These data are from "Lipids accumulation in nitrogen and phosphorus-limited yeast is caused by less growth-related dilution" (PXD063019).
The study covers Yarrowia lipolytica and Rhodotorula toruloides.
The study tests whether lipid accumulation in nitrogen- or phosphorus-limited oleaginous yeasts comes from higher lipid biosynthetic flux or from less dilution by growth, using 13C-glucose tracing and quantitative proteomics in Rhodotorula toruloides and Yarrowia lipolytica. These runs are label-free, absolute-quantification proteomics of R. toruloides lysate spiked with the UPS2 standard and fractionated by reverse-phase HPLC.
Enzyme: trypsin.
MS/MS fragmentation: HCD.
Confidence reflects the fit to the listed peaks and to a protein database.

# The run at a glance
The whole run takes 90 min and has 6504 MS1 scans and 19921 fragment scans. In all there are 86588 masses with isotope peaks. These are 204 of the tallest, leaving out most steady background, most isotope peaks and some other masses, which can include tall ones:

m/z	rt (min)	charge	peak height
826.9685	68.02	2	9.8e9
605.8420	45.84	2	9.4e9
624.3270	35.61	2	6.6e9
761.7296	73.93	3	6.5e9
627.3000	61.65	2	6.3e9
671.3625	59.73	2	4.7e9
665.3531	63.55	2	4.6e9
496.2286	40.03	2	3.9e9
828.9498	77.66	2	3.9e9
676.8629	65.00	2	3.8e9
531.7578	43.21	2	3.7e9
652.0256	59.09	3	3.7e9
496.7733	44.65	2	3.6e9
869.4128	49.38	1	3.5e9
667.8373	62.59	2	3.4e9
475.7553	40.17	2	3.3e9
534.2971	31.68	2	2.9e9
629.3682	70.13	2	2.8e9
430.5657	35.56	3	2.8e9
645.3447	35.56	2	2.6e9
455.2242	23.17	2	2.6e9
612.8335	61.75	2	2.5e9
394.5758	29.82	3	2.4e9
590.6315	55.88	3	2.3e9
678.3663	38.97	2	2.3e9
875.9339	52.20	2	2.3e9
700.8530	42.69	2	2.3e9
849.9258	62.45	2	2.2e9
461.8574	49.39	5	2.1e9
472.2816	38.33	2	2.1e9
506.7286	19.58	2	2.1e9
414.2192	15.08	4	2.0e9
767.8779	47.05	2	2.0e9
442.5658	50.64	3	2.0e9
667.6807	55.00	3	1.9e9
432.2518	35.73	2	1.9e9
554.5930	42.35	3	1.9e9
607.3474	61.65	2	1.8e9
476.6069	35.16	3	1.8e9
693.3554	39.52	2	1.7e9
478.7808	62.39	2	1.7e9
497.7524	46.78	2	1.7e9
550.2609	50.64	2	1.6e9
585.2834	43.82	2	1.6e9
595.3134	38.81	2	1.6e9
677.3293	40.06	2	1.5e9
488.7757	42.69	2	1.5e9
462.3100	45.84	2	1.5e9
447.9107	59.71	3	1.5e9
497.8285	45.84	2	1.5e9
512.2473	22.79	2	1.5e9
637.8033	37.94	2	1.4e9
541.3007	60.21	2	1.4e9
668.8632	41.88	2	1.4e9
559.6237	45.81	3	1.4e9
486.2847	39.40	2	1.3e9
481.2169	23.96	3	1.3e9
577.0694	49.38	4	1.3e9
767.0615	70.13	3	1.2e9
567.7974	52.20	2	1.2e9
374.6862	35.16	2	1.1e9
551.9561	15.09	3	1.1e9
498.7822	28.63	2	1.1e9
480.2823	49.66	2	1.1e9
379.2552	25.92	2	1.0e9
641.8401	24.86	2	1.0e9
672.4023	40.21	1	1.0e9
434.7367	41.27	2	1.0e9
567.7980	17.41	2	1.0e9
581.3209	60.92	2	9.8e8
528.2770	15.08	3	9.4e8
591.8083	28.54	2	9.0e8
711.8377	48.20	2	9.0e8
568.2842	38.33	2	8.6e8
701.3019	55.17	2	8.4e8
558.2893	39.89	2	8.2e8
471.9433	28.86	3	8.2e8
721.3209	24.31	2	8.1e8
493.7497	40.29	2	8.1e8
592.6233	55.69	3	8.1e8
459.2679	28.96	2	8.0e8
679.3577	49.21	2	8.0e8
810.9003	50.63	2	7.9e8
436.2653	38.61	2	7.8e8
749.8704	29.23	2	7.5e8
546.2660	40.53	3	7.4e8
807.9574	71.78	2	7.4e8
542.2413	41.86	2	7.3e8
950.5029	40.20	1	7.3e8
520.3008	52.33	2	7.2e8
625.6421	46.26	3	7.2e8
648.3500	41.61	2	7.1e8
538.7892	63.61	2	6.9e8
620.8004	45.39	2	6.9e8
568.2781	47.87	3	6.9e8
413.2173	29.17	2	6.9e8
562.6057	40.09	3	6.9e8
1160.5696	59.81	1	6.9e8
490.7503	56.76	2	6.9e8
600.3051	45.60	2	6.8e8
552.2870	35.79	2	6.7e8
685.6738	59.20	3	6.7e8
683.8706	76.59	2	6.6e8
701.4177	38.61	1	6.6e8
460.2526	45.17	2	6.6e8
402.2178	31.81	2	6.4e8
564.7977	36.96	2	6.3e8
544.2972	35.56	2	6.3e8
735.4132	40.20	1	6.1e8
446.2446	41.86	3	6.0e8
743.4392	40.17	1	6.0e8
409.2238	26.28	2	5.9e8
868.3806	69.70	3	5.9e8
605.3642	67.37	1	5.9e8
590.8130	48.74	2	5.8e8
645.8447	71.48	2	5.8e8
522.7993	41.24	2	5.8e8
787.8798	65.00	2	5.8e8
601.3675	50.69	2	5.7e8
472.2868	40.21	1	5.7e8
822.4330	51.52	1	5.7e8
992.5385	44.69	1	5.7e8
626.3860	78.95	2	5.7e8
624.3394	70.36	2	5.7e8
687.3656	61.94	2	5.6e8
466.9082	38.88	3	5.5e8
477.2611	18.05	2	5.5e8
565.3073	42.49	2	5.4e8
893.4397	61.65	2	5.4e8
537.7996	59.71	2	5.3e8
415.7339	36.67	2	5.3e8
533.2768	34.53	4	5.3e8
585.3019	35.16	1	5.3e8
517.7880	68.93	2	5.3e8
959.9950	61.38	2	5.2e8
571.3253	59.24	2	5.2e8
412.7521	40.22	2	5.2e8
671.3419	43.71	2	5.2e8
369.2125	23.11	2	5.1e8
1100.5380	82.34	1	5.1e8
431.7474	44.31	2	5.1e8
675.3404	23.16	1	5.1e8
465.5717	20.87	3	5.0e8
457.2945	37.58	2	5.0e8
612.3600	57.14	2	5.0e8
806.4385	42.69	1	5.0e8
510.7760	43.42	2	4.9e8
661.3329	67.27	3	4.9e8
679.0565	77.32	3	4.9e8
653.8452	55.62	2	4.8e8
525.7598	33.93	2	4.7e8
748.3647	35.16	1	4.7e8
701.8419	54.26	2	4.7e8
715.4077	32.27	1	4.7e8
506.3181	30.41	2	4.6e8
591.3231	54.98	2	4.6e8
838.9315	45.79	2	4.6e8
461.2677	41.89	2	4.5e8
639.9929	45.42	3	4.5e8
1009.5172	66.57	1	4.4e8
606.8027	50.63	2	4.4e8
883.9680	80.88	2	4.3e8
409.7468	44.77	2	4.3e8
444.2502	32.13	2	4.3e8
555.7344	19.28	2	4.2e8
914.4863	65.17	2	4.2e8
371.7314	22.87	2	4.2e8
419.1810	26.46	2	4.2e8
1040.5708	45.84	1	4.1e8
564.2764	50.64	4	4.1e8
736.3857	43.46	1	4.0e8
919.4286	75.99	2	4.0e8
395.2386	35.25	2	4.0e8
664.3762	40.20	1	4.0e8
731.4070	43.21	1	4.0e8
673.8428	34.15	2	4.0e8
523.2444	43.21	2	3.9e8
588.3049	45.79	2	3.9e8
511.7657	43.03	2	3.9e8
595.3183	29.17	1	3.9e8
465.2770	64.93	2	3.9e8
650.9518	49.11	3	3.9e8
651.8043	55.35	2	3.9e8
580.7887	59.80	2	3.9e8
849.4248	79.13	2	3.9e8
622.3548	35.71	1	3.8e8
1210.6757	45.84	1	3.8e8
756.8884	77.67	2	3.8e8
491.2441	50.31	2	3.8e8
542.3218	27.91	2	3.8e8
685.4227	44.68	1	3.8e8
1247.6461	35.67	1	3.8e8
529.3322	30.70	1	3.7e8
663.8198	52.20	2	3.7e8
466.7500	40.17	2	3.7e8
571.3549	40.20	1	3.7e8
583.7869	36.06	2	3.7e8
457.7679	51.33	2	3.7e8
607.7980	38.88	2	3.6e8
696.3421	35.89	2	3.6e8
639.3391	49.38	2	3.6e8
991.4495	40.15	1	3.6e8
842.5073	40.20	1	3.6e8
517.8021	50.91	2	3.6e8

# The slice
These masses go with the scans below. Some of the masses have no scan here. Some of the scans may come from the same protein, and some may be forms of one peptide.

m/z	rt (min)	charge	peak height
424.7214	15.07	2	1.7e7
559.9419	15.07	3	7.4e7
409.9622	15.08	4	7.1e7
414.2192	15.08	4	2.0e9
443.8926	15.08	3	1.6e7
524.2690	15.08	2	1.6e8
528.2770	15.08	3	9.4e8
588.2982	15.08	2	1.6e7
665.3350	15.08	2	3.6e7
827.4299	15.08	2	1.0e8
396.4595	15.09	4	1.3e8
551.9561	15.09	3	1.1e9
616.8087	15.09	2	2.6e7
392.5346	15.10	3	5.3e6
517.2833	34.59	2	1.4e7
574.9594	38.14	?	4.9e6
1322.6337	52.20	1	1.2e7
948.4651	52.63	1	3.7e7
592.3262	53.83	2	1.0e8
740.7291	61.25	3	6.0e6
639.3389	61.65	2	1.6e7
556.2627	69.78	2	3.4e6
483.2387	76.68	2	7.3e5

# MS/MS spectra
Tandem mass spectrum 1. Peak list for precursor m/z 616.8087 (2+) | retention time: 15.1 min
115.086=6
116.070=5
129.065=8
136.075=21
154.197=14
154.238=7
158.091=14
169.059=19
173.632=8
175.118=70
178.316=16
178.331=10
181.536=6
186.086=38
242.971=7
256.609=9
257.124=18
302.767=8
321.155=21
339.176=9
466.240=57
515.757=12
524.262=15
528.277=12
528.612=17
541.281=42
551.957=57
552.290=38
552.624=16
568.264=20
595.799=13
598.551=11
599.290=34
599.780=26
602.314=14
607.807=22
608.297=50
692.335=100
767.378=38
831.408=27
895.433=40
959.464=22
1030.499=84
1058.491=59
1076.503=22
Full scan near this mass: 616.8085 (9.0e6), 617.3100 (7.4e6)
Peptide candidates:
#1 GQAQRPEGAYR: almost certain
Source protein: BY PROTMAP: gi|472588454|gb|EMS25926.1| 40S ribosomal protein s10 [Rhodosporidium toruloides NP11] gi|647396246|emb|CDR38270.1| RHTO0S03e07228g1_1 [Rhodosporidium toruloides] (FGENESH: predicted gene_1.568, A0A0K3C7U8)
What each peak is: y_1 (175.118), y_4 (466.240), y_6 (692.335), y_9^2 (524.262), b_2 (186.086), b_3 (257.124), b_5 (541.281), b_7 (767.378), b_9 (895.433), b_10 (1058.491), y_2-17 (321.155), y_7-17 (831.408), y_8-17 (959.464), y_9-17 (1030.499), y_9-17^2 (515.757), b_2-17 (169.059), a_2 (158.091), p-18^2 (607.807), p-17^2 (608.297), internal-GA (129.065), immonium Y (136.075)

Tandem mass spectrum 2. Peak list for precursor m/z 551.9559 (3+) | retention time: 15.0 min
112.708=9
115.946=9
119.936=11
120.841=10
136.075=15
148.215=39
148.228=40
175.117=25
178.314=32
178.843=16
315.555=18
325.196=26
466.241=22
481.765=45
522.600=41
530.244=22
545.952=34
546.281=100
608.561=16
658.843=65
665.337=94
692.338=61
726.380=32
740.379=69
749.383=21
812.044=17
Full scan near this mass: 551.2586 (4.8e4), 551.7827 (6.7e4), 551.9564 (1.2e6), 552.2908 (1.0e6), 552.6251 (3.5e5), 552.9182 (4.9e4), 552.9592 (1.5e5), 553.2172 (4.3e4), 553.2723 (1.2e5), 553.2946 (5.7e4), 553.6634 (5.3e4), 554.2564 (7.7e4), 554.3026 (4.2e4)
Relative to scan 1, this peptide measures about 421.24 Da heavier. The two peak together, so the shorter may have broken off the longer in the ion source. Shared peaks include that scan's y_1, y_4 and y_6.
Peptide candidates:
#1 APRPGQAQRPEGAYR: highly likely
Source protein: BY PROTMAP: gi|472588454|gb|EMS25926.1| 40S ribosomal protein s10 [Rhodosporidium toruloides NP11] gi|647396246|emb|CDR38270.1| RHTO0S03e07228g1_1 [Rhodosporidium toruloides] (FGENESH: predicted gene_1.568, A0A0K3C7U8)
What each peak is: y_1 (175.117), y_4 (466.241), y_6 (692.338), y_12^2 (665.337), b_3 (325.196), b_9^2 (481.765), b_13^2 (658.843), b_14^2 (740.379), p-18^3 (545.952), p-17^3 (546.281), immonium Y (136.075)

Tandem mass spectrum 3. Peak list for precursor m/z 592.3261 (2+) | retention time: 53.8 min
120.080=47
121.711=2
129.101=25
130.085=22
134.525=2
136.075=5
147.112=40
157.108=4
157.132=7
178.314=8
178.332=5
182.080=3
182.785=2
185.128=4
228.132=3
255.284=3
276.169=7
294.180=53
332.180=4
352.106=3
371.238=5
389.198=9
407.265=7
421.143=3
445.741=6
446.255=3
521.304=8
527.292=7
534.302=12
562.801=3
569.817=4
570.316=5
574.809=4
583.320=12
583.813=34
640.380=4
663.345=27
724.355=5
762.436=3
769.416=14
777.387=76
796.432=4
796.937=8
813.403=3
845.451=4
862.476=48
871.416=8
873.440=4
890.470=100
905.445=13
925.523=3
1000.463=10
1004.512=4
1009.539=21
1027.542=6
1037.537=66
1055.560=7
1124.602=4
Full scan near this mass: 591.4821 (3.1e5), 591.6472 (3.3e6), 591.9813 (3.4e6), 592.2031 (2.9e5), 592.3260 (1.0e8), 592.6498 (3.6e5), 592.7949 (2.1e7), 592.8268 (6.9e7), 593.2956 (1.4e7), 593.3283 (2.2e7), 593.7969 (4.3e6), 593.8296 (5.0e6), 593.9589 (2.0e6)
Peptide candidates:
#1 RTIYENLFK: almost certain
Source protein: BY PROTMAP: gi|472588454|gb|EMS25926.1| 40S ribosomal protein s10 [Rhodosporidium toruloides NP11] gi|647396246|emb|CDR38270.1| RHTO0S03e07228g1_1 [Rhodosporidium toruloides] (FGENESH: predicted gene_1.568, A0A0K3C7U8)
What each peak is: y_1 (147.112), y_2 (294.180), y_3 (407.265), y_4 (521.304), y_6 (813.403), y_8 (1027.542), b_3 (371.238), b_4 (534.302), b_5 (663.345), b_5^2 (332.180), b_6 (777.387), b_6^2 (389.198), b_7 (890.470), b_7^2 (445.741), b_8 (1037.537), y_1-18 (129.101), y_1-17 (130.085), y_2-18 (276.169), y_8-18 (1009.539), b_7-17 (873.440), a_7 (862.476), p-18^2 (583.320), p-17^2 (583.813), internal-NL (228.132), immonium F (120.080), immonium Y (136.075)

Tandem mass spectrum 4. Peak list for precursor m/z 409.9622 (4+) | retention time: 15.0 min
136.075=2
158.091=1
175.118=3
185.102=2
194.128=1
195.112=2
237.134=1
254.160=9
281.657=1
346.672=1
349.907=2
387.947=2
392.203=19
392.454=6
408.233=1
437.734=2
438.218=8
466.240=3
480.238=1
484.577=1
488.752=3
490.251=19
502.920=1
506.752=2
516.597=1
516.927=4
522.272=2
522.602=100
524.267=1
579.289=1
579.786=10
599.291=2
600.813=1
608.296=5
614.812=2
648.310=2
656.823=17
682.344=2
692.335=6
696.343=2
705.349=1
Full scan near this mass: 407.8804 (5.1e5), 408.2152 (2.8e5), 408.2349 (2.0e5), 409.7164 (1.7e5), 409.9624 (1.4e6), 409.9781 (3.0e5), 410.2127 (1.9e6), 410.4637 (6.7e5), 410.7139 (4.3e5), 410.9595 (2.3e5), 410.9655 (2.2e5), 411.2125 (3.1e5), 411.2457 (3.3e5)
Against scan 2, the neutral mass is about 17.03 Da lighter. Recurring here: that scan's y_1, y_4 and y_6. Shifted by that mass, divided by the ion's charge: scan 2's y_12^2 to 656.823.
Peptide candidates:
#1 APRPGQ(-nh3)AQRPEGAYR: more likely than not
#2 APRPGQAQ(-nh3)RPEGAYR: less likely
The peaks do not settle the modification site.
Source protein: BY PROTMAP: gi|472588454|gb|EMS25926.1| 40S ribosomal protein s10 [Rhodosporidium toruloides NP11] gi|647396246|emb|CDR38270.1| RHTO0S03e07228g1_1 [Rhodosporidium toruloides] (FGENESH: predicted gene_1.568, A0A0K3C7U8), if the peptide is right
What each peak is (top candidate): y_1 (175.118), y_4 (466.240), y_6 (692.335), y_6^2 (346.672), y_8^2 (488.752), y_9^2 (524.267), y_10^2 (579.786), y_11^2 (608.296), y_12^2 (656.823), y_12^3 (438.218), y_13^3 (490.251), y_14^3 (522.602), y_14^4 (392.203), b_12^2 (614.812), y_1-17 (158.091), y_8-17^2 (480.238), y_11-18^2 (599.291), y_12-17^2 (648.310), internal-PR (254.160), internal-PRPG (408.233), immonium Y (136.075), y_14^4 iso1 (392.454)

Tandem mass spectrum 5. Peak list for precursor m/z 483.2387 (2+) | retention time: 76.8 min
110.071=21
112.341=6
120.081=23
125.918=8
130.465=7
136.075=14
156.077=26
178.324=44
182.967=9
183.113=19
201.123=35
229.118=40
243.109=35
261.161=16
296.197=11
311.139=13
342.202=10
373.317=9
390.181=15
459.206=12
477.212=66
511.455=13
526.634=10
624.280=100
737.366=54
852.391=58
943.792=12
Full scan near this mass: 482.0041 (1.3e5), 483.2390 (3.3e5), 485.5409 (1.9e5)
Peptide candidates: unassigned

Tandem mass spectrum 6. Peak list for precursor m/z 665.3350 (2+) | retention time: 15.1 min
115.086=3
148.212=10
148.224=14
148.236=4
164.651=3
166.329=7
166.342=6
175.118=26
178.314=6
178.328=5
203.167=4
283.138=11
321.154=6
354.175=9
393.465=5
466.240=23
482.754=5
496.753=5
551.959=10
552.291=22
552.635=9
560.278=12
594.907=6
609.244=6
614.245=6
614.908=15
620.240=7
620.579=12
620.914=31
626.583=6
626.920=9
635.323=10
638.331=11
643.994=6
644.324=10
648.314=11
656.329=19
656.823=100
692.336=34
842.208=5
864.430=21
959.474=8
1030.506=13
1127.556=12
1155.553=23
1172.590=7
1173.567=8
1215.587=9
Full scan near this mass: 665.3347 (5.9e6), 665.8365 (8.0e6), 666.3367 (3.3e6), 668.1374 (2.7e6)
Relative to scan 1, this peptide measures about 97.05 Da heavier. The two peak together, so the shorter may have broken off the longer in the ion source. Recurring here: that scan's y_1, y_4 and y_6. Moved by the same mass: that scan's b_2 to 283.138 (b_3 here), b_3 to 354.175 (b_4 here), b_5 to 638.331 (b_6 here), b_7 to 864.430 (b_8 here), b_10 to 1155.553 (b_11 here).
Peptide candidates:
#1 PGQAQRPEGAYR: almost certain
Source protein: BY PROTMAP: gi|472588454|gb|EMS25926.1| 40S ribosomal protein s10 [Rhodosporidium toruloides NP11] gi|647396246|emb|CDR38270.1| RHTO0S03e07228g1_1 [Rhodosporidium toruloides] (FGENESH: predicted gene_1.568, A0A0K3C7U8)
What each peak is: y_1 (175.118), y_4 (466.240), y_6 (692.336), b_3 (283.138), b_4 (354.175), b_6 (638.331), b_8 (864.430), b_10^2 (496.753), b_11 (1155.553), y_2-17 (321.154), y_8-17 (959.474), y_9-17 (1030.506), y_11-17 (1215.587), a_11 (1127.556), p-18^2 (656.329), p-17^2 (656.823)

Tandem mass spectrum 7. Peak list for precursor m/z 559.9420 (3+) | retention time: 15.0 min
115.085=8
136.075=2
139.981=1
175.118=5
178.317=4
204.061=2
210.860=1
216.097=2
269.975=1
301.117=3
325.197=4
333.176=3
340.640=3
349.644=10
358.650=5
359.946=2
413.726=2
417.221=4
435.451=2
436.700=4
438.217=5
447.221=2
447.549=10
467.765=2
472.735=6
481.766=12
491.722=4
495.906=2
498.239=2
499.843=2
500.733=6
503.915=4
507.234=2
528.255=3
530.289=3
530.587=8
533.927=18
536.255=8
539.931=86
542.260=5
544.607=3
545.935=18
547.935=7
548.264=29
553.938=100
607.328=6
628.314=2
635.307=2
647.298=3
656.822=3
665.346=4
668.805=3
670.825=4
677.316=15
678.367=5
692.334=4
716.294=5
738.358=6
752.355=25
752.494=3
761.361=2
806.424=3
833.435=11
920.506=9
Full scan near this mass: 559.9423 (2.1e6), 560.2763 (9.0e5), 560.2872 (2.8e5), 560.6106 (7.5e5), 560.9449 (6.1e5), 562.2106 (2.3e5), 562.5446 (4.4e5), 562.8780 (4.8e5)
Against scan 2, this peptide measures about 23.96 Da heavier. Shared peaks include scan 2's b_3, b_9^2 and y_1. Shifted by that mass, divided by the ion's charge: that scan's b_13^2 to 670.825, b_14^2 to 752.355, y_6 to 716.294, y_12^2 to 677.316.
Peptide candidates:
#1 APRPGQAQRPEGAYR plus an aluminium ion in place of three protons (+23.958 Da), site not determined: highly likely
Source protein: BY PROTMAP: gi|472588454|gb|EMS25926.1| 40S ribosomal protein s10 [Rhodosporidium toruloides NP11] gi|647396246|emb|CDR38270.1| RHTO0S03e07228g1_1 [Rhodosporidium toruloides] (FGENESH: predicted gene_1.568, A0A0K3C7U8)
What each peak is: y_1 (175.118), y_6 (716.294), y_6^2 (358.650), y_7^2 (436.700), y_8^2 (500.733), y_9^2 (536.255), y_12^2 (677.316), y_13^3 (503.915), b_3 (325.197), b_6 (607.328), b_7 (678.367), b_8 (806.424), b_9^2 (481.766), b_10^2 (530.289), b_12^2 (635.307), b_13^2 (670.825), b_14^2 (752.355), y_5-18^2 (301.117), y_6-18^2 (349.644), y_8-18^2 (491.722), y_12-17^2 (668.805), p-18^3 (553.938), immonium Y (136.075)

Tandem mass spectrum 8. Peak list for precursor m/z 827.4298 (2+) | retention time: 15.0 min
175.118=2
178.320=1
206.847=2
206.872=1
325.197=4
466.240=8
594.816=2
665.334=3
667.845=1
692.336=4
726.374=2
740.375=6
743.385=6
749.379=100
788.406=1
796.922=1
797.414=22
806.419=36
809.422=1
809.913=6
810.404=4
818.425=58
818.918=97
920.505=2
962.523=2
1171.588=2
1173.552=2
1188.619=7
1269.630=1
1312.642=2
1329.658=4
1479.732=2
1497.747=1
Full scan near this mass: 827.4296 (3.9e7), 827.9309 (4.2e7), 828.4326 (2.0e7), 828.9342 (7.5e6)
The same neutral mass as scan 2, in a different charge state and at about the same time. Recurring here: that scan's b_3, b_14^2, y_1, y_4, y_6 and y_12^2.
Peptide candidates:
#1 APRPGQAQRPEGAYR: highly likely
Source protein: BY PROTMAP: gi|472588454|gb|EMS25926.1| 40S ribosomal protein s10 [Rhodosporidium toruloides NP11] gi|647396246|emb|CDR38270.1| RHTO0S03e07228g1_1 [Rhodosporidium toruloides] (FGENESH: predicted gene_1.568, A0A0K3C7U8)
What each peak is: y_1 (175.118), y_4 (466.240), y_6 (692.336), y_12 (1329.658), y_12^2 (665.334), y_13^2 (743.385), b_3 (325.197), b_8 (806.419), b_9 (962.523), b_11 (1188.619), b_11^2 (594.816), b_14 (1479.732), b_14^2 (740.375), y_12-17 (1312.642), b_8-18 (788.406), b_11-17 (1171.588), p-18^2 (818.425), p-17^2 (818.918)

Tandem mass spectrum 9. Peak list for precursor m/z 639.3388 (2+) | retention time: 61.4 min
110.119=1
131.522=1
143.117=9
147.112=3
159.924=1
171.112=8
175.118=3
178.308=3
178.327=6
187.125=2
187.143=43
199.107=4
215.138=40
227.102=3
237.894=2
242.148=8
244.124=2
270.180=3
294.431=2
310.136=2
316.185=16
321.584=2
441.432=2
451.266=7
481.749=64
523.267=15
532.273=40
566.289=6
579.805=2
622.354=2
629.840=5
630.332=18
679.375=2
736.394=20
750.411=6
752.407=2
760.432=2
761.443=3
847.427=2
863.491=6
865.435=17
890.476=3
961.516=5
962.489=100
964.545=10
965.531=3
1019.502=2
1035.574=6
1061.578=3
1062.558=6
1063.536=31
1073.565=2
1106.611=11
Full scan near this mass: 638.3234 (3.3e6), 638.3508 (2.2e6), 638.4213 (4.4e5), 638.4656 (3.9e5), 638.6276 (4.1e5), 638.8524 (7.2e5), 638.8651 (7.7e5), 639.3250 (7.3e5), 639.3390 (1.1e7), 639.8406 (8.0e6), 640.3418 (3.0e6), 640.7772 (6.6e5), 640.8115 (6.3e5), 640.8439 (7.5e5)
Peptide candidates:
#1 TLTPEGIDYLR: almost certain
Source protein: BY PROTMAP: gi|472588454|gb|EMS25926.1| 40S ribosomal protein s10 [Rhodosporidium toruloides NP11] gi|647396246|emb|CDR38270.1| RHTO0S03e07228g1_1 [Rhodosporidium toruloides] (FGENESH: predicted gene_1.568, A0A0K3C7U8)
What each peak is: y_1 (175.118), y_3 (451.266), y_4 (566.289), y_5 (679.375), y_6 (736.394), y_7 (865.435), y_8 (962.489), y_8^2 (481.749), y_9 (1063.536), y_9^2 (532.273), b_2 (215.138), b_3 (316.185), y_7-18 (847.427), y_9-18^2 (523.267), y_10-18^2 (579.805), a_2 (187.143), p-18^2 (630.332), internal-GI-28 (143.117), internal-GI (171.112), internal-TP (199.107), internal-PE (227.102)

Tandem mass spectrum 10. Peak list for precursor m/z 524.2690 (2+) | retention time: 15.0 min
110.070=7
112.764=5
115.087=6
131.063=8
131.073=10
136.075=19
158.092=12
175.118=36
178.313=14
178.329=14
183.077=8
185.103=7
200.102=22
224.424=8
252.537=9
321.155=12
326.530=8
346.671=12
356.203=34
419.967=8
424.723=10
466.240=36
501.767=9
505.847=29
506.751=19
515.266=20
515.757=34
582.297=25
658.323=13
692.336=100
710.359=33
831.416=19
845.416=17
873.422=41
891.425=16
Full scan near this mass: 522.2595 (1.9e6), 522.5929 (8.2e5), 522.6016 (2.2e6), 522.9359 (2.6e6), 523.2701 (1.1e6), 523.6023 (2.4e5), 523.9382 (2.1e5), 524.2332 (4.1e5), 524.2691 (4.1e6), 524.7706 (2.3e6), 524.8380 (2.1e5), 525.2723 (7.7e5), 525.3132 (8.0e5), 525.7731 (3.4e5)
Against scan 1, this peptide measures about 185.08 Da lighter. The two peak together, so the shorter may have broken off the longer in the ion source. Shared peaks include scan 1's y_1, y_4 and y_6. Shifted by that mass: scan 1's b_5 to 356.203 (b_3 here), b_7 to 582.297 (b_5 here), b_9 to 710.359 (b_7 here), b_10 to 873.422 (b_8 here).
Peptide candidates:
#1 AQRPEGAYR: almost certain
Source protein: BY PROTMAP: gi|472588454|gb|EMS25926.1| 40S ribosomal protein s10 [Rhodosporidium toruloides NP11] gi|647396246|emb|CDR38270.1| RHTO0S03e07228g1_1 [Rhodosporidium toruloides] (FGENESH: predicted gene_1.568, A0A0K3C7U8)
What each peak is: y_1 (175.118), y_4 (466.240), y_6 (692.336), y_6^2 (346.671), y_7^2 (424.723), b_2 (200.102), b_3 (356.203), b_5 (582.297), b_7 (710.359), b_8 (873.422), y_1-17 (158.092), y_2-17 (321.155), y_7-17 (831.416), b_2-17 (183.077), p-18^2 (515.266), p-17^2 (515.757), immonium Y (136.075)

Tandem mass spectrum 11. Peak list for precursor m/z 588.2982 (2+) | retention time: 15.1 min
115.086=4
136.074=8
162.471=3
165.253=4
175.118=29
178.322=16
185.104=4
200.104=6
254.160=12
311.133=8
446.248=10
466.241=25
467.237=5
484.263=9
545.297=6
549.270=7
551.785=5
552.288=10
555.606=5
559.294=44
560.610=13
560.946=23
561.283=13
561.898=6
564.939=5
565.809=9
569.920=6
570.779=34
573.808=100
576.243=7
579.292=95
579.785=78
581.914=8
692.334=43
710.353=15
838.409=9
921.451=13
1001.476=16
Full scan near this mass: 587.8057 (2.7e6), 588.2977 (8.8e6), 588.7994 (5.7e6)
Compared with scan 1, this peptide measures about 57.02 Da lighter. The two peak together, so the shorter may have broken off the longer in the ion source. Recurring here: scan 1's y_1, y_4 and y_6. Moved by the same mass: that scan's b_3 to 200.104 (b_2 here), b_5 to 484.263 (b_4 here), b_7 to 710.353 (b_6 here), b_9 to 838.409 (b_8 here), b_10 to 1001.476 (b_9 here).
Peptide candidates:
#1 QAQRPEGAYR: almost certain
Source protein: BY PROTMAP: gi|472588454|gb|EMS25926.1| 40S ribosomal protein s10 [Rhodosporidium toruloides NP11] gi|647396246|emb|CDR38270.1| RHTO0S03e07228g1_1 [Rhodosporidium toruloides] (FGENESH: predicted gene_1.568, A0A0K3C7U8)
What each peak is: y_1 (175.118), y_4 (466.241), y_6 (692.334), b_2 (200.104), b_4 (484.263), b_6 (710.353), b_8 (838.409), b_9 (1001.476), b_3-17 (311.133), b_4-17 (467.237), p-18^2 (579.292), p-17^2 (579.785), internal-RP (254.160), immonium Y (136.074)

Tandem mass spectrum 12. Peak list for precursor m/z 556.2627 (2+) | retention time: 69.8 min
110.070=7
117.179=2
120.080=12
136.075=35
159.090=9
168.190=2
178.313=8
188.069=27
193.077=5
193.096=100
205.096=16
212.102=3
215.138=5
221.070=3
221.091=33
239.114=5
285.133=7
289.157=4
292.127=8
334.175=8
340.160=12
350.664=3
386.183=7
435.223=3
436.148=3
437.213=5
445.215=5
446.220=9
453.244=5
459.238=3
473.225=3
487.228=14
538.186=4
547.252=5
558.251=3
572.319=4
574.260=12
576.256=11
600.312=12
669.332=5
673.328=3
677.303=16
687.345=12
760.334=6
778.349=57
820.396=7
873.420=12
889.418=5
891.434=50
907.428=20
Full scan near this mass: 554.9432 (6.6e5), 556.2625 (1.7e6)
Peptide candidates:
#1 GYLTTHFSW: almost certain
Source protein: BY PROTMAP: gi|472588454|gb|EMS25926.1| 40S ribosomal protein s10 [Rhodosporidium toruloides NP11] gi|647396246|emb|CDR38270.1| RHTO0S03e07228g1_1 [Rhodosporidium toruloides] (FGENESH: predicted gene_1.568, A0A0K3C7U8)
What each peak is: y_1 (205.096), y_2 (292.127), y_4 (576.256), y_5 (677.303), y_6 (778.349), y_7 (891.434), y_7^2 (446.220), b_2 (221.091), b_3 (334.175), b_4 (435.223), b_6 (673.328), b_7 (820.396), b_8 (907.428), y_4-18 (558.251), y_6-18 (760.334), y_7-18 (873.420), y_7-18^2 (437.213), b_8-18 (889.418), b_8-18^2 (445.215), a_2 (193.096), p-18^2 (547.252), internal-LT (215.138), internal-TH (239.114), internal-HF (285.133), internal-TTH (340.160), internal-THF (386.183), internal-LTTH (453.244), internal-TTHF (487.228), immonium H (110.070), immonium F (120.080), immonium Y (136.075), immonium W (159.090)

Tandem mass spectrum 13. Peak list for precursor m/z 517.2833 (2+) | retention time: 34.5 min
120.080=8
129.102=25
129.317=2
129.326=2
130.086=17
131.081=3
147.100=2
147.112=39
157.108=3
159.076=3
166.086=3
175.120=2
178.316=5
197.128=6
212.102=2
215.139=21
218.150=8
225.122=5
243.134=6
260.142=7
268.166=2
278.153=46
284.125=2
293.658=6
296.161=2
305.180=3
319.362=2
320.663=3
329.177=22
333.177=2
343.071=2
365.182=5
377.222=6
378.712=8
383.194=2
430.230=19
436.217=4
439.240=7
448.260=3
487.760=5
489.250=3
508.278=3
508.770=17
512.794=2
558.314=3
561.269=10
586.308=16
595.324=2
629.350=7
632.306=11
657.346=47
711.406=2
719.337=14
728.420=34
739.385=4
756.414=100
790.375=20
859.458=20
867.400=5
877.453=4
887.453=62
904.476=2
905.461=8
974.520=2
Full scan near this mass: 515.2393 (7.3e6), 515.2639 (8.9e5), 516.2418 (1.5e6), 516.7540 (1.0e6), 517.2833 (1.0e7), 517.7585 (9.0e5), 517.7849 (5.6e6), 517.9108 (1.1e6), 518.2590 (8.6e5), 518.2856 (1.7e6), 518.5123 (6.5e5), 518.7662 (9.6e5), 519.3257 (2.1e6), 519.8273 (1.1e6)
Peptide candidates:
#1 RGPQFAVMK: almost certain
Source protein: histone acetyltransferase (Rt10032_c04g2047, A0A511KCD1)
What each peak is: y_1 (147.112), y_2 (278.153), y_3 (377.222), y_4 (448.260), y_5 (595.324), y_8 (877.453), b_4 (439.240), b_5 (586.308), b_5^2 (293.658), b_6 (657.346), b_6^2 (329.177), b_7 (756.414), b_7^2 (378.712), b_8 (887.453), y_1-18 (129.102), y_1-17 (130.086), y_2-18 (260.142), b_6-17^2 (320.663), b_7-17 (739.385), a_5 (558.314), a_6 (629.350), a_7 (728.420), a_8 (859.458), p-18^2 (508.278), p-17^2 (508.770), immonium F (120.080)

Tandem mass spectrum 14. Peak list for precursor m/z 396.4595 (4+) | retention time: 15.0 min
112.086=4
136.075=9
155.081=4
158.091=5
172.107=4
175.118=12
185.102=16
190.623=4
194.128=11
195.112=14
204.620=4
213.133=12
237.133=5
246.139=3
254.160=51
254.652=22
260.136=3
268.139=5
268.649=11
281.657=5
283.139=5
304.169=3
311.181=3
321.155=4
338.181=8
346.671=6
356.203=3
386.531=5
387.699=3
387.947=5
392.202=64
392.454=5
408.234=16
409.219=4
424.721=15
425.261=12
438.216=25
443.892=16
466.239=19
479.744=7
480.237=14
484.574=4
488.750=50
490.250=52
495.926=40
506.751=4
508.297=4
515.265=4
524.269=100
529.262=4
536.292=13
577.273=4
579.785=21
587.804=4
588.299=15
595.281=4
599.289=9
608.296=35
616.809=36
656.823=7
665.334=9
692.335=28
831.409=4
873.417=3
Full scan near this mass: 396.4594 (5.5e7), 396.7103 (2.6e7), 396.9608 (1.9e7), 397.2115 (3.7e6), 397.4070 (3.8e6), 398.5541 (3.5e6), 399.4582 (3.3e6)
Relative to scan 8, this peptide measures about 71.04 Da lighter. The two peak together, so the shorter may have broken off the longer in the ion source. The peaks in common include scan 8's y_1, y_4, y_6 and y_12^2. Shifted by that mass: scan 8's b_3 to 254.160 (b_2 here).
Peptide candidates:
#1 PRPGQAQRPEGAYR: almost certain
Source protein: BY PROTMAP: gi|472588454|gb|EMS25926.1| 40S ribosomal protein s10 [Rhodosporidium toruloides NP11] gi|647396246|emb|CDR38270.1| RHTO0S03e07228g1_1 [Rhodosporidium toruloides] (FGENESH: predicted gene_1.568, A0A0K3C7U8)
What each peak is: y_1 (175.118), y_2 (338.181), y_3 (409.219), y_4 (466.239), y_5 (595.281), y_6 (692.335), y_6^2 (346.671), y_7^2 (424.721), y_8^2 (488.750), y_9^2 (524.269), y_10^2 (588.299), y_11^2 (616.809), y_12^2 (665.334), y_12^3 (443.892), y_13^3 (495.926), b_2 (254.160), b_4 (408.234), b_4^2 (204.620), b_5 (536.292), b_5^2 (268.649), b_6^2 (304.169), b_11^2 (587.804), b_11^3 (392.202), y_1-17 (158.091), y_2-17 (321.155), y_5-18 (577.273), y_7-17 (831.409), y_8-18^2 (479.744), y_8-17^2 (480.237), y_9-18^2 (515.265), y_10-17^2 (579.785), y_11-17^2 (608.296), y_12-17^2 (656.823), b_2-17 (237.133), b_5-17^2 (260.136), a_5 (508.297), internal-PG (155.081), internal-PGQ (283.139), internal-RPG (311.181), internal-AQR (356.203), immonium R-17 (112.086), immonium Y (136.075)

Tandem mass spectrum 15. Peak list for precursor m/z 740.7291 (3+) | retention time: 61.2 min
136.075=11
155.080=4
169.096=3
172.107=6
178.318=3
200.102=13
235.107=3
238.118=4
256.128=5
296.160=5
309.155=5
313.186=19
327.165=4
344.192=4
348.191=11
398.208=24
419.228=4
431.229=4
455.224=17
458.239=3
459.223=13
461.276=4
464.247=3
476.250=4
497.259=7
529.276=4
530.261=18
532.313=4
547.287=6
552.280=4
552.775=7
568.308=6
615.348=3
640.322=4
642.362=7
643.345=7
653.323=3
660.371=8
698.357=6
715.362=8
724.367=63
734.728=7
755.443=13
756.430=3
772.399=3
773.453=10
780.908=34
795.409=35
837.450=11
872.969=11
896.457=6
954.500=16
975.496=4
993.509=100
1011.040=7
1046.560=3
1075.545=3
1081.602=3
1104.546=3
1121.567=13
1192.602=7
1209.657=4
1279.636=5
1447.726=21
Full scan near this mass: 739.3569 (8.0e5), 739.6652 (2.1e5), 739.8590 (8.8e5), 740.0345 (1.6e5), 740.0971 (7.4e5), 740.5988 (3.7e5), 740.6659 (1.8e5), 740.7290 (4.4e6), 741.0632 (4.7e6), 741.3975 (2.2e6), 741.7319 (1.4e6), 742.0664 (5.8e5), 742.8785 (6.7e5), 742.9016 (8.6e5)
Peptide candidates:
#1 QALYAILPASAQPTPPHTSTR: almost certain
Source protein: EamA domain-containing protein (FGENESH: predicted gene_3.184, A0A0K3CB62)
What each peak is: y_4 (464.247), y_6 (698.357), y_7 (795.409), y_7^2 (398.208), y_8 (896.457), y_9 (993.509), y_9^2 (497.259), y_10 (1121.567), y_11 (1192.602), y_12 (1279.636), y_12^2 (640.322), y_14 (1447.726), y_14^2 (724.367), y_15^2 (780.908), y_16^2 (837.450), y_17^2 (872.969), y_18^2 (954.500), y_19^2 (1011.040), y_20^2 (1046.560), b_2 (200.102), b_3 (313.186), b_4 (476.250), b_5 (547.287), b_6 (660.371), b_7 (773.453), y_9-18 (975.496), y_10-17 (1104.546), y_10-18^2 (552.280), y_10-17^2 (552.775), y_14-18^2 (715.362), y_15-17^2 (772.399), b_3-17 (296.160), b_4-18 (458.239), b_4-17 (459.223), b_5-18 (529.276), b_5-17 (530.261), b_6-18 (642.362), b_6-17 (643.345), b_7-18 (755.443), b_7-17 (756.430), b_11-18 (1081.602), b_12-18 (1209.657), a_2 (172.107), p-18^3 (734.728), internal-PA (169.096), internal-YA (235.107), internal-PAS-18 (238.118), internal-PAS (256.128), internal-QPT-18 (309.155), internal-QPT (327.165), internal-ALY (348.191), internal-ALYA (419.228), internal-PASAQ (455.224), internal-LYAI (461.276), immonium Y (136.075)

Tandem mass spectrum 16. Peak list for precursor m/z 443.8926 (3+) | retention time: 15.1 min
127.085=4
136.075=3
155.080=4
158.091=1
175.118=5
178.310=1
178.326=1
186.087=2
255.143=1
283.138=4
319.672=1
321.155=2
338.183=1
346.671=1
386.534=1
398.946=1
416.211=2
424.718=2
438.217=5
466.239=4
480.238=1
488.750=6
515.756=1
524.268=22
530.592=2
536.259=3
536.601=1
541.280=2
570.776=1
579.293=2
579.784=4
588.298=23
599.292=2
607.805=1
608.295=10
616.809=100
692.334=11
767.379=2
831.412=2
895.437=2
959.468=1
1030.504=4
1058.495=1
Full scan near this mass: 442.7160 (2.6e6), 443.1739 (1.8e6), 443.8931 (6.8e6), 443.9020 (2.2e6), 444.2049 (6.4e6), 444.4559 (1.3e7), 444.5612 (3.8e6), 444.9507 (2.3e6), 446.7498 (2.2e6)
The same neutral mass as scan 6, in a different charge state and at about the same time. Shared peaks include that scan's b_3, y_1, y_4 and y_6.
Peptide candidates:
#1 PGQAQRPEGAYR: almost certain
Source protein: BY PROTMAP: gi|472588454|gb|EMS25926.1| 40S ribosomal protein s10 [Rhodosporidium toruloides NP11] gi|647396246|emb|CDR38270.1| RHTO0S03e07228g1_1 [Rhodosporidium toruloides] (FGENESH: predicted gene_1.568, A0A0K3C7U8)
What each peak is: y_1 (175.118), y_2 (338.183), y_4 (466.239), y_6 (692.334), y_6^2 (346.671), y_7^2 (424.718), y_8^2 (488.750), y_9^2 (524.268), y_10^2 (588.298), y_11^2 (616.809), b_2 (155.080), b_3 (283.138), b_6^2 (319.672), y_1-17 (158.091), y_2-17 (321.155), y_7-17 (831.412), y_7-17^2 (416.211), y_8-17 (959.468), y_8-17^2 (480.238), y_9-17 (1030.504), y_9-17^2 (515.756), y_10-18^2 (579.293), y_10-17^2 (579.784), y_11-18^2 (607.805), y_11-17^2 (608.295), a_2 (127.085), a_3 (255.143), p-17^3 (438.217), internal-GQ (186.087), immonium Y (136.075)

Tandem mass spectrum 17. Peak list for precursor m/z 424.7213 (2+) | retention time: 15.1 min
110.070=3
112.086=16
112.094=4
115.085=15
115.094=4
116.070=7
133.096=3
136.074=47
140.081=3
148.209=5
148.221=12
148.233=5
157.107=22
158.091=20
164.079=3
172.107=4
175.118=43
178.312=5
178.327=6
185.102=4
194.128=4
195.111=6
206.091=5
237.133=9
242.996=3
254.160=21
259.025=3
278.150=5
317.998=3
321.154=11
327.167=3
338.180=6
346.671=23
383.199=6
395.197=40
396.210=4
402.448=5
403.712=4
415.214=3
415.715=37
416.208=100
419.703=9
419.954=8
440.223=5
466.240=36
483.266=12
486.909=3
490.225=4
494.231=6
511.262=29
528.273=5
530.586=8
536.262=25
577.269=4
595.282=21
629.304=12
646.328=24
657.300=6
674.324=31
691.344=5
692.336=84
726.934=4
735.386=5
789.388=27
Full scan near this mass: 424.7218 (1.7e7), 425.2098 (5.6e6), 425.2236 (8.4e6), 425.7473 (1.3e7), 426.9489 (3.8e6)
Against scan 10, this peptide measures about 199.10 Da lighter. The two peak together, so the shorter may have broken off the longer in the ion source. Recurring here: that scan's y_1, y_4, y_6 and y_6^2. Moved by the same mass: scan 10's b_5 to 383.199 (b_3 here), b_7 to 511.262 (b_5 here), b_8 to 674.324 (b_6 here).
Peptide candidates:
#1 RPEGAYR: almost certain
Source protein: BY PROTMAP: gi|472588454|gb|EMS25926.1| 40S ribosomal protein s10 [Rhodosporidium toruloides NP11] gi|647396246|emb|CDR38270.1| RHTO0S03e07228g1_1 [Rhodosporidium toruloides] (FGENESH: predicted gene_1.568, A0A0K3C7U8)
What each peak is: y_1 (175.118), y_2 (338.180), y_4 (466.240), y_5 (595.282), y_6 (692.336), y_6^2 (346.671), b_2 (254.160), b_3 (383.199), b_4 (440.223), b_5 (511.262), b_6 (674.324), y_1-18 (157.107), y_1-17 (158.091), y_2-17 (321.154), y_5-18 (577.269), b_2-17 (237.133), b_5-17 (494.231), b_6-17 (657.300), a_5 (483.266), a_6 (646.328), p-18^2 (415.715), p-17^2 (416.208), immonium R-17 (112.086), immonium Y (136.074)

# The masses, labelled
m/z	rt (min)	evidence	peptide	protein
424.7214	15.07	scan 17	RPEGAYR	BY PROTMAP: gi|472588454|gb|EMS25926.1| 40S ribosomal protein s10 [Rhodosporidium toruloides NP11] gi|647396246|emb|CDR38270.1| RHTO0S03e07228g1_1 [Rhodosporidium toruloides] (A0A0K3C7U8)
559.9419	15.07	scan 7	APRPGQAQRPEGAYR and an aluminium ion in place of three protons (+23.958 Da), position not fixed by the fragments	BY PROTMAP: gi|472588454|gb|EMS25926.1| 40S ribosomal protein s10 [Rhodosporidium toruloides NP11] gi|647396246|emb|CDR38270.1| RHTO0S03e07228g1_1 [Rhodosporidium toruloides] (A0A0K3C7U8)
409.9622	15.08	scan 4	APRPGQ(-nh3)AQRPEGAYR (uncertain)	BY PROTMAP: gi|472588454|gb|EMS25926.1| 40S ribosomal protein s10 [Rhodosporidium toruloides NP11] gi|647396246|emb|CDR38270.1| RHTO0S03e07228g1_1 [Rhodosporidium toruloides] (A0A0K3C7U8), if the peptide is right
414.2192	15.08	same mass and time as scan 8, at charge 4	APRPGQAQRPEGAYR	BY PROTMAP: gi|472588454|gb|EMS25926.1| 40S ribosomal protein s10 [Rhodosporidium toruloides NP11] gi|647396246|emb|CDR38270.1| RHTO0S03e07228g1_1 [Rhodosporidium toruloides] (A0A0K3C7U8)
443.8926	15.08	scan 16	PGQAQRPEGAYR	BY PROTMAP: gi|472588454|gb|EMS25926.1| 40S ribosomal protein s10 [Rhodosporidium toruloides NP11] gi|647396246|emb|CDR38270.1| RHTO0S03e07228g1_1 [Rhodosporidium toruloides] (A0A0K3C7U8)
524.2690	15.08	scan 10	AQRPEGAYR	BY PROTMAP: gi|472588454|gb|EMS25926.1| 40S ribosomal protein s10 [Rhodosporidium toruloides NP11] gi|647396246|emb|CDR38270.1| RHTO0S03e07228g1_1 [Rhodosporidium toruloides] (A0A0K3C7U8)
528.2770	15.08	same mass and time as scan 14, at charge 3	PRPGQAQRPEGAYR	BY PROTMAP: gi|472588454|gb|EMS25926.1| 40S ribosomal protein s10 [Rhodosporidium toruloides NP11] gi|647396246|emb|CDR38270.1| RHTO0S03e07228g1_1 [Rhodosporidium toruloides] (A0A0K3C7U8)
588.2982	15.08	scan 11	QAQRPEGAYR	BY PROTMAP: gi|472588454|gb|EMS25926.1| 40S ribosomal protein s10 [Rhodosporidium toruloides NP11] gi|647396246|emb|CDR38270.1| RHTO0S03e07228g1_1 [Rhodosporidium toruloides] (A0A0K3C7U8)
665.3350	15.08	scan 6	PGQAQRPEGAYR	BY PROTMAP: gi|472588454|gb|EMS25926.1| 40S ribosomal protein s10 [Rhodosporidium toruloides NP11] gi|647396246|emb|CDR38270.1| RHTO0S03e07228g1_1 [Rhodosporidium toruloides] (A0A0K3C7U8)
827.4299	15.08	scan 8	APRPGQAQRPEGAYR	BY PROTMAP: gi|472588454|gb|EMS25926.1| 40S ribosomal protein s10 [Rhodosporidium toruloides NP11] gi|647396246|emb|CDR38270.1| RHTO0S03e07228g1_1 [Rhodosporidium toruloides] (A0A0K3C7U8)
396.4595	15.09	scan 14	PRPGQAQRPEGAYR	BY PROTMAP: gi|472588454|gb|EMS25926.1| 40S ribosomal protein s10 [Rhodosporidium toruloides NP11] gi|647396246|emb|CDR38270.1| RHTO0S03e07228g1_1 [Rhodosporidium toruloides] (A0A0K3C7U8)
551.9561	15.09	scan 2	APRPGQAQRPEGAYR	BY PROTMAP: gi|472588454|gb|EMS25926.1| 40S ribosomal protein s10 [Rhodosporidium toruloides NP11] gi|647396246|emb|CDR38270.1| RHTO0S03e07228g1_1 [Rhodosporidium toruloides] (A0A0K3C7U8)
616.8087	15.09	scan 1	GQAQRPEGAYR	BY PROTMAP: gi|472588454|gb|EMS25926.1| 40S ribosomal protein s10 [Rhodosporidium toruloides NP11] gi|647396246|emb|CDR38270.1| RHTO0S03e07228g1_1 [Rhodosporidium toruloides] (A0A0K3C7U8)
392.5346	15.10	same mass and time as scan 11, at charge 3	QAQRPEGAYR	BY PROTMAP: gi|472588454|gb|EMS25926.1| 40S ribosomal protein s10 [Rhodosporidium toruloides NP11] gi|647396246|emb|CDR38270.1| RHTO0S03e07228g1_1 [Rhodosporidium toruloides] (A0A0K3C7U8)
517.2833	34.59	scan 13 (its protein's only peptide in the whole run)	RGPQFAVMK	histone acetyltransferase (A0A511KCD1) (rests on one peptide)
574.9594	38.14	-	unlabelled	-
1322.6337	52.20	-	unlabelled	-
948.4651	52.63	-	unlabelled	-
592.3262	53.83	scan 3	RTIYENLFK	BY PROTMAP: gi|472588454|gb|EMS25926.1| 40S ribosomal protein s10 [Rhodosporidium toruloides NP11] gi|647396246|emb|CDR38270.1| RHTO0S03e07228g1_1 [Rhodosporidium toruloides] (A0A0K3C7U8)
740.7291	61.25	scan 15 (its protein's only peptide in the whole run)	QALYAILPASAQPTPPHTSTR	EamA domain-containing protein (A0A0K3CB62) (rests on one peptide)
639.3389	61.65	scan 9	TLTPEGIDYLR	BY PROTMAP: gi|472588454|gb|EMS25926.1| 40S ribosomal protein s10 [Rhodosporidium toruloides NP11] gi|647396246|emb|CDR38270.1| RHTO0S03e07228g1_1 [Rhodosporidium toruloides] (A0A0K3C7U8)
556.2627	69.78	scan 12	GYLTTHFSW	BY PROTMAP: gi|472588454|gb|EMS25926.1| 40S ribosomal protein s10 [Rhodosporidium toruloides NP11] gi|647396246|emb|CDR38270.1| RHTO0S03e07228g1_1 [Rhodosporidium toruloides] (A0A0K3C7U8)
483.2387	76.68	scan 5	unlabelled	-

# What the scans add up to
- Scans 1, 2, 3, 6, 7, 8, 9, 10, 11, 12, 14, 16 and 17: 10 peptides of BY PROTMAP: gi|472588454|gb|EMS25926.1| 40S ribosomal protein s10 [Rhodosporidium toruloides NP11] gi|647396246|emb|CDR38270.1| RHTO0S03e07228g1_1 [Rhodosporidium toruloides] (FGENESH: predicted gene_1.568, A0A0K3C7U8). These scans cover residues 9-17, 53-61, 67-77 and 97-111 of its 151 residues. Scan 4 may belong here too.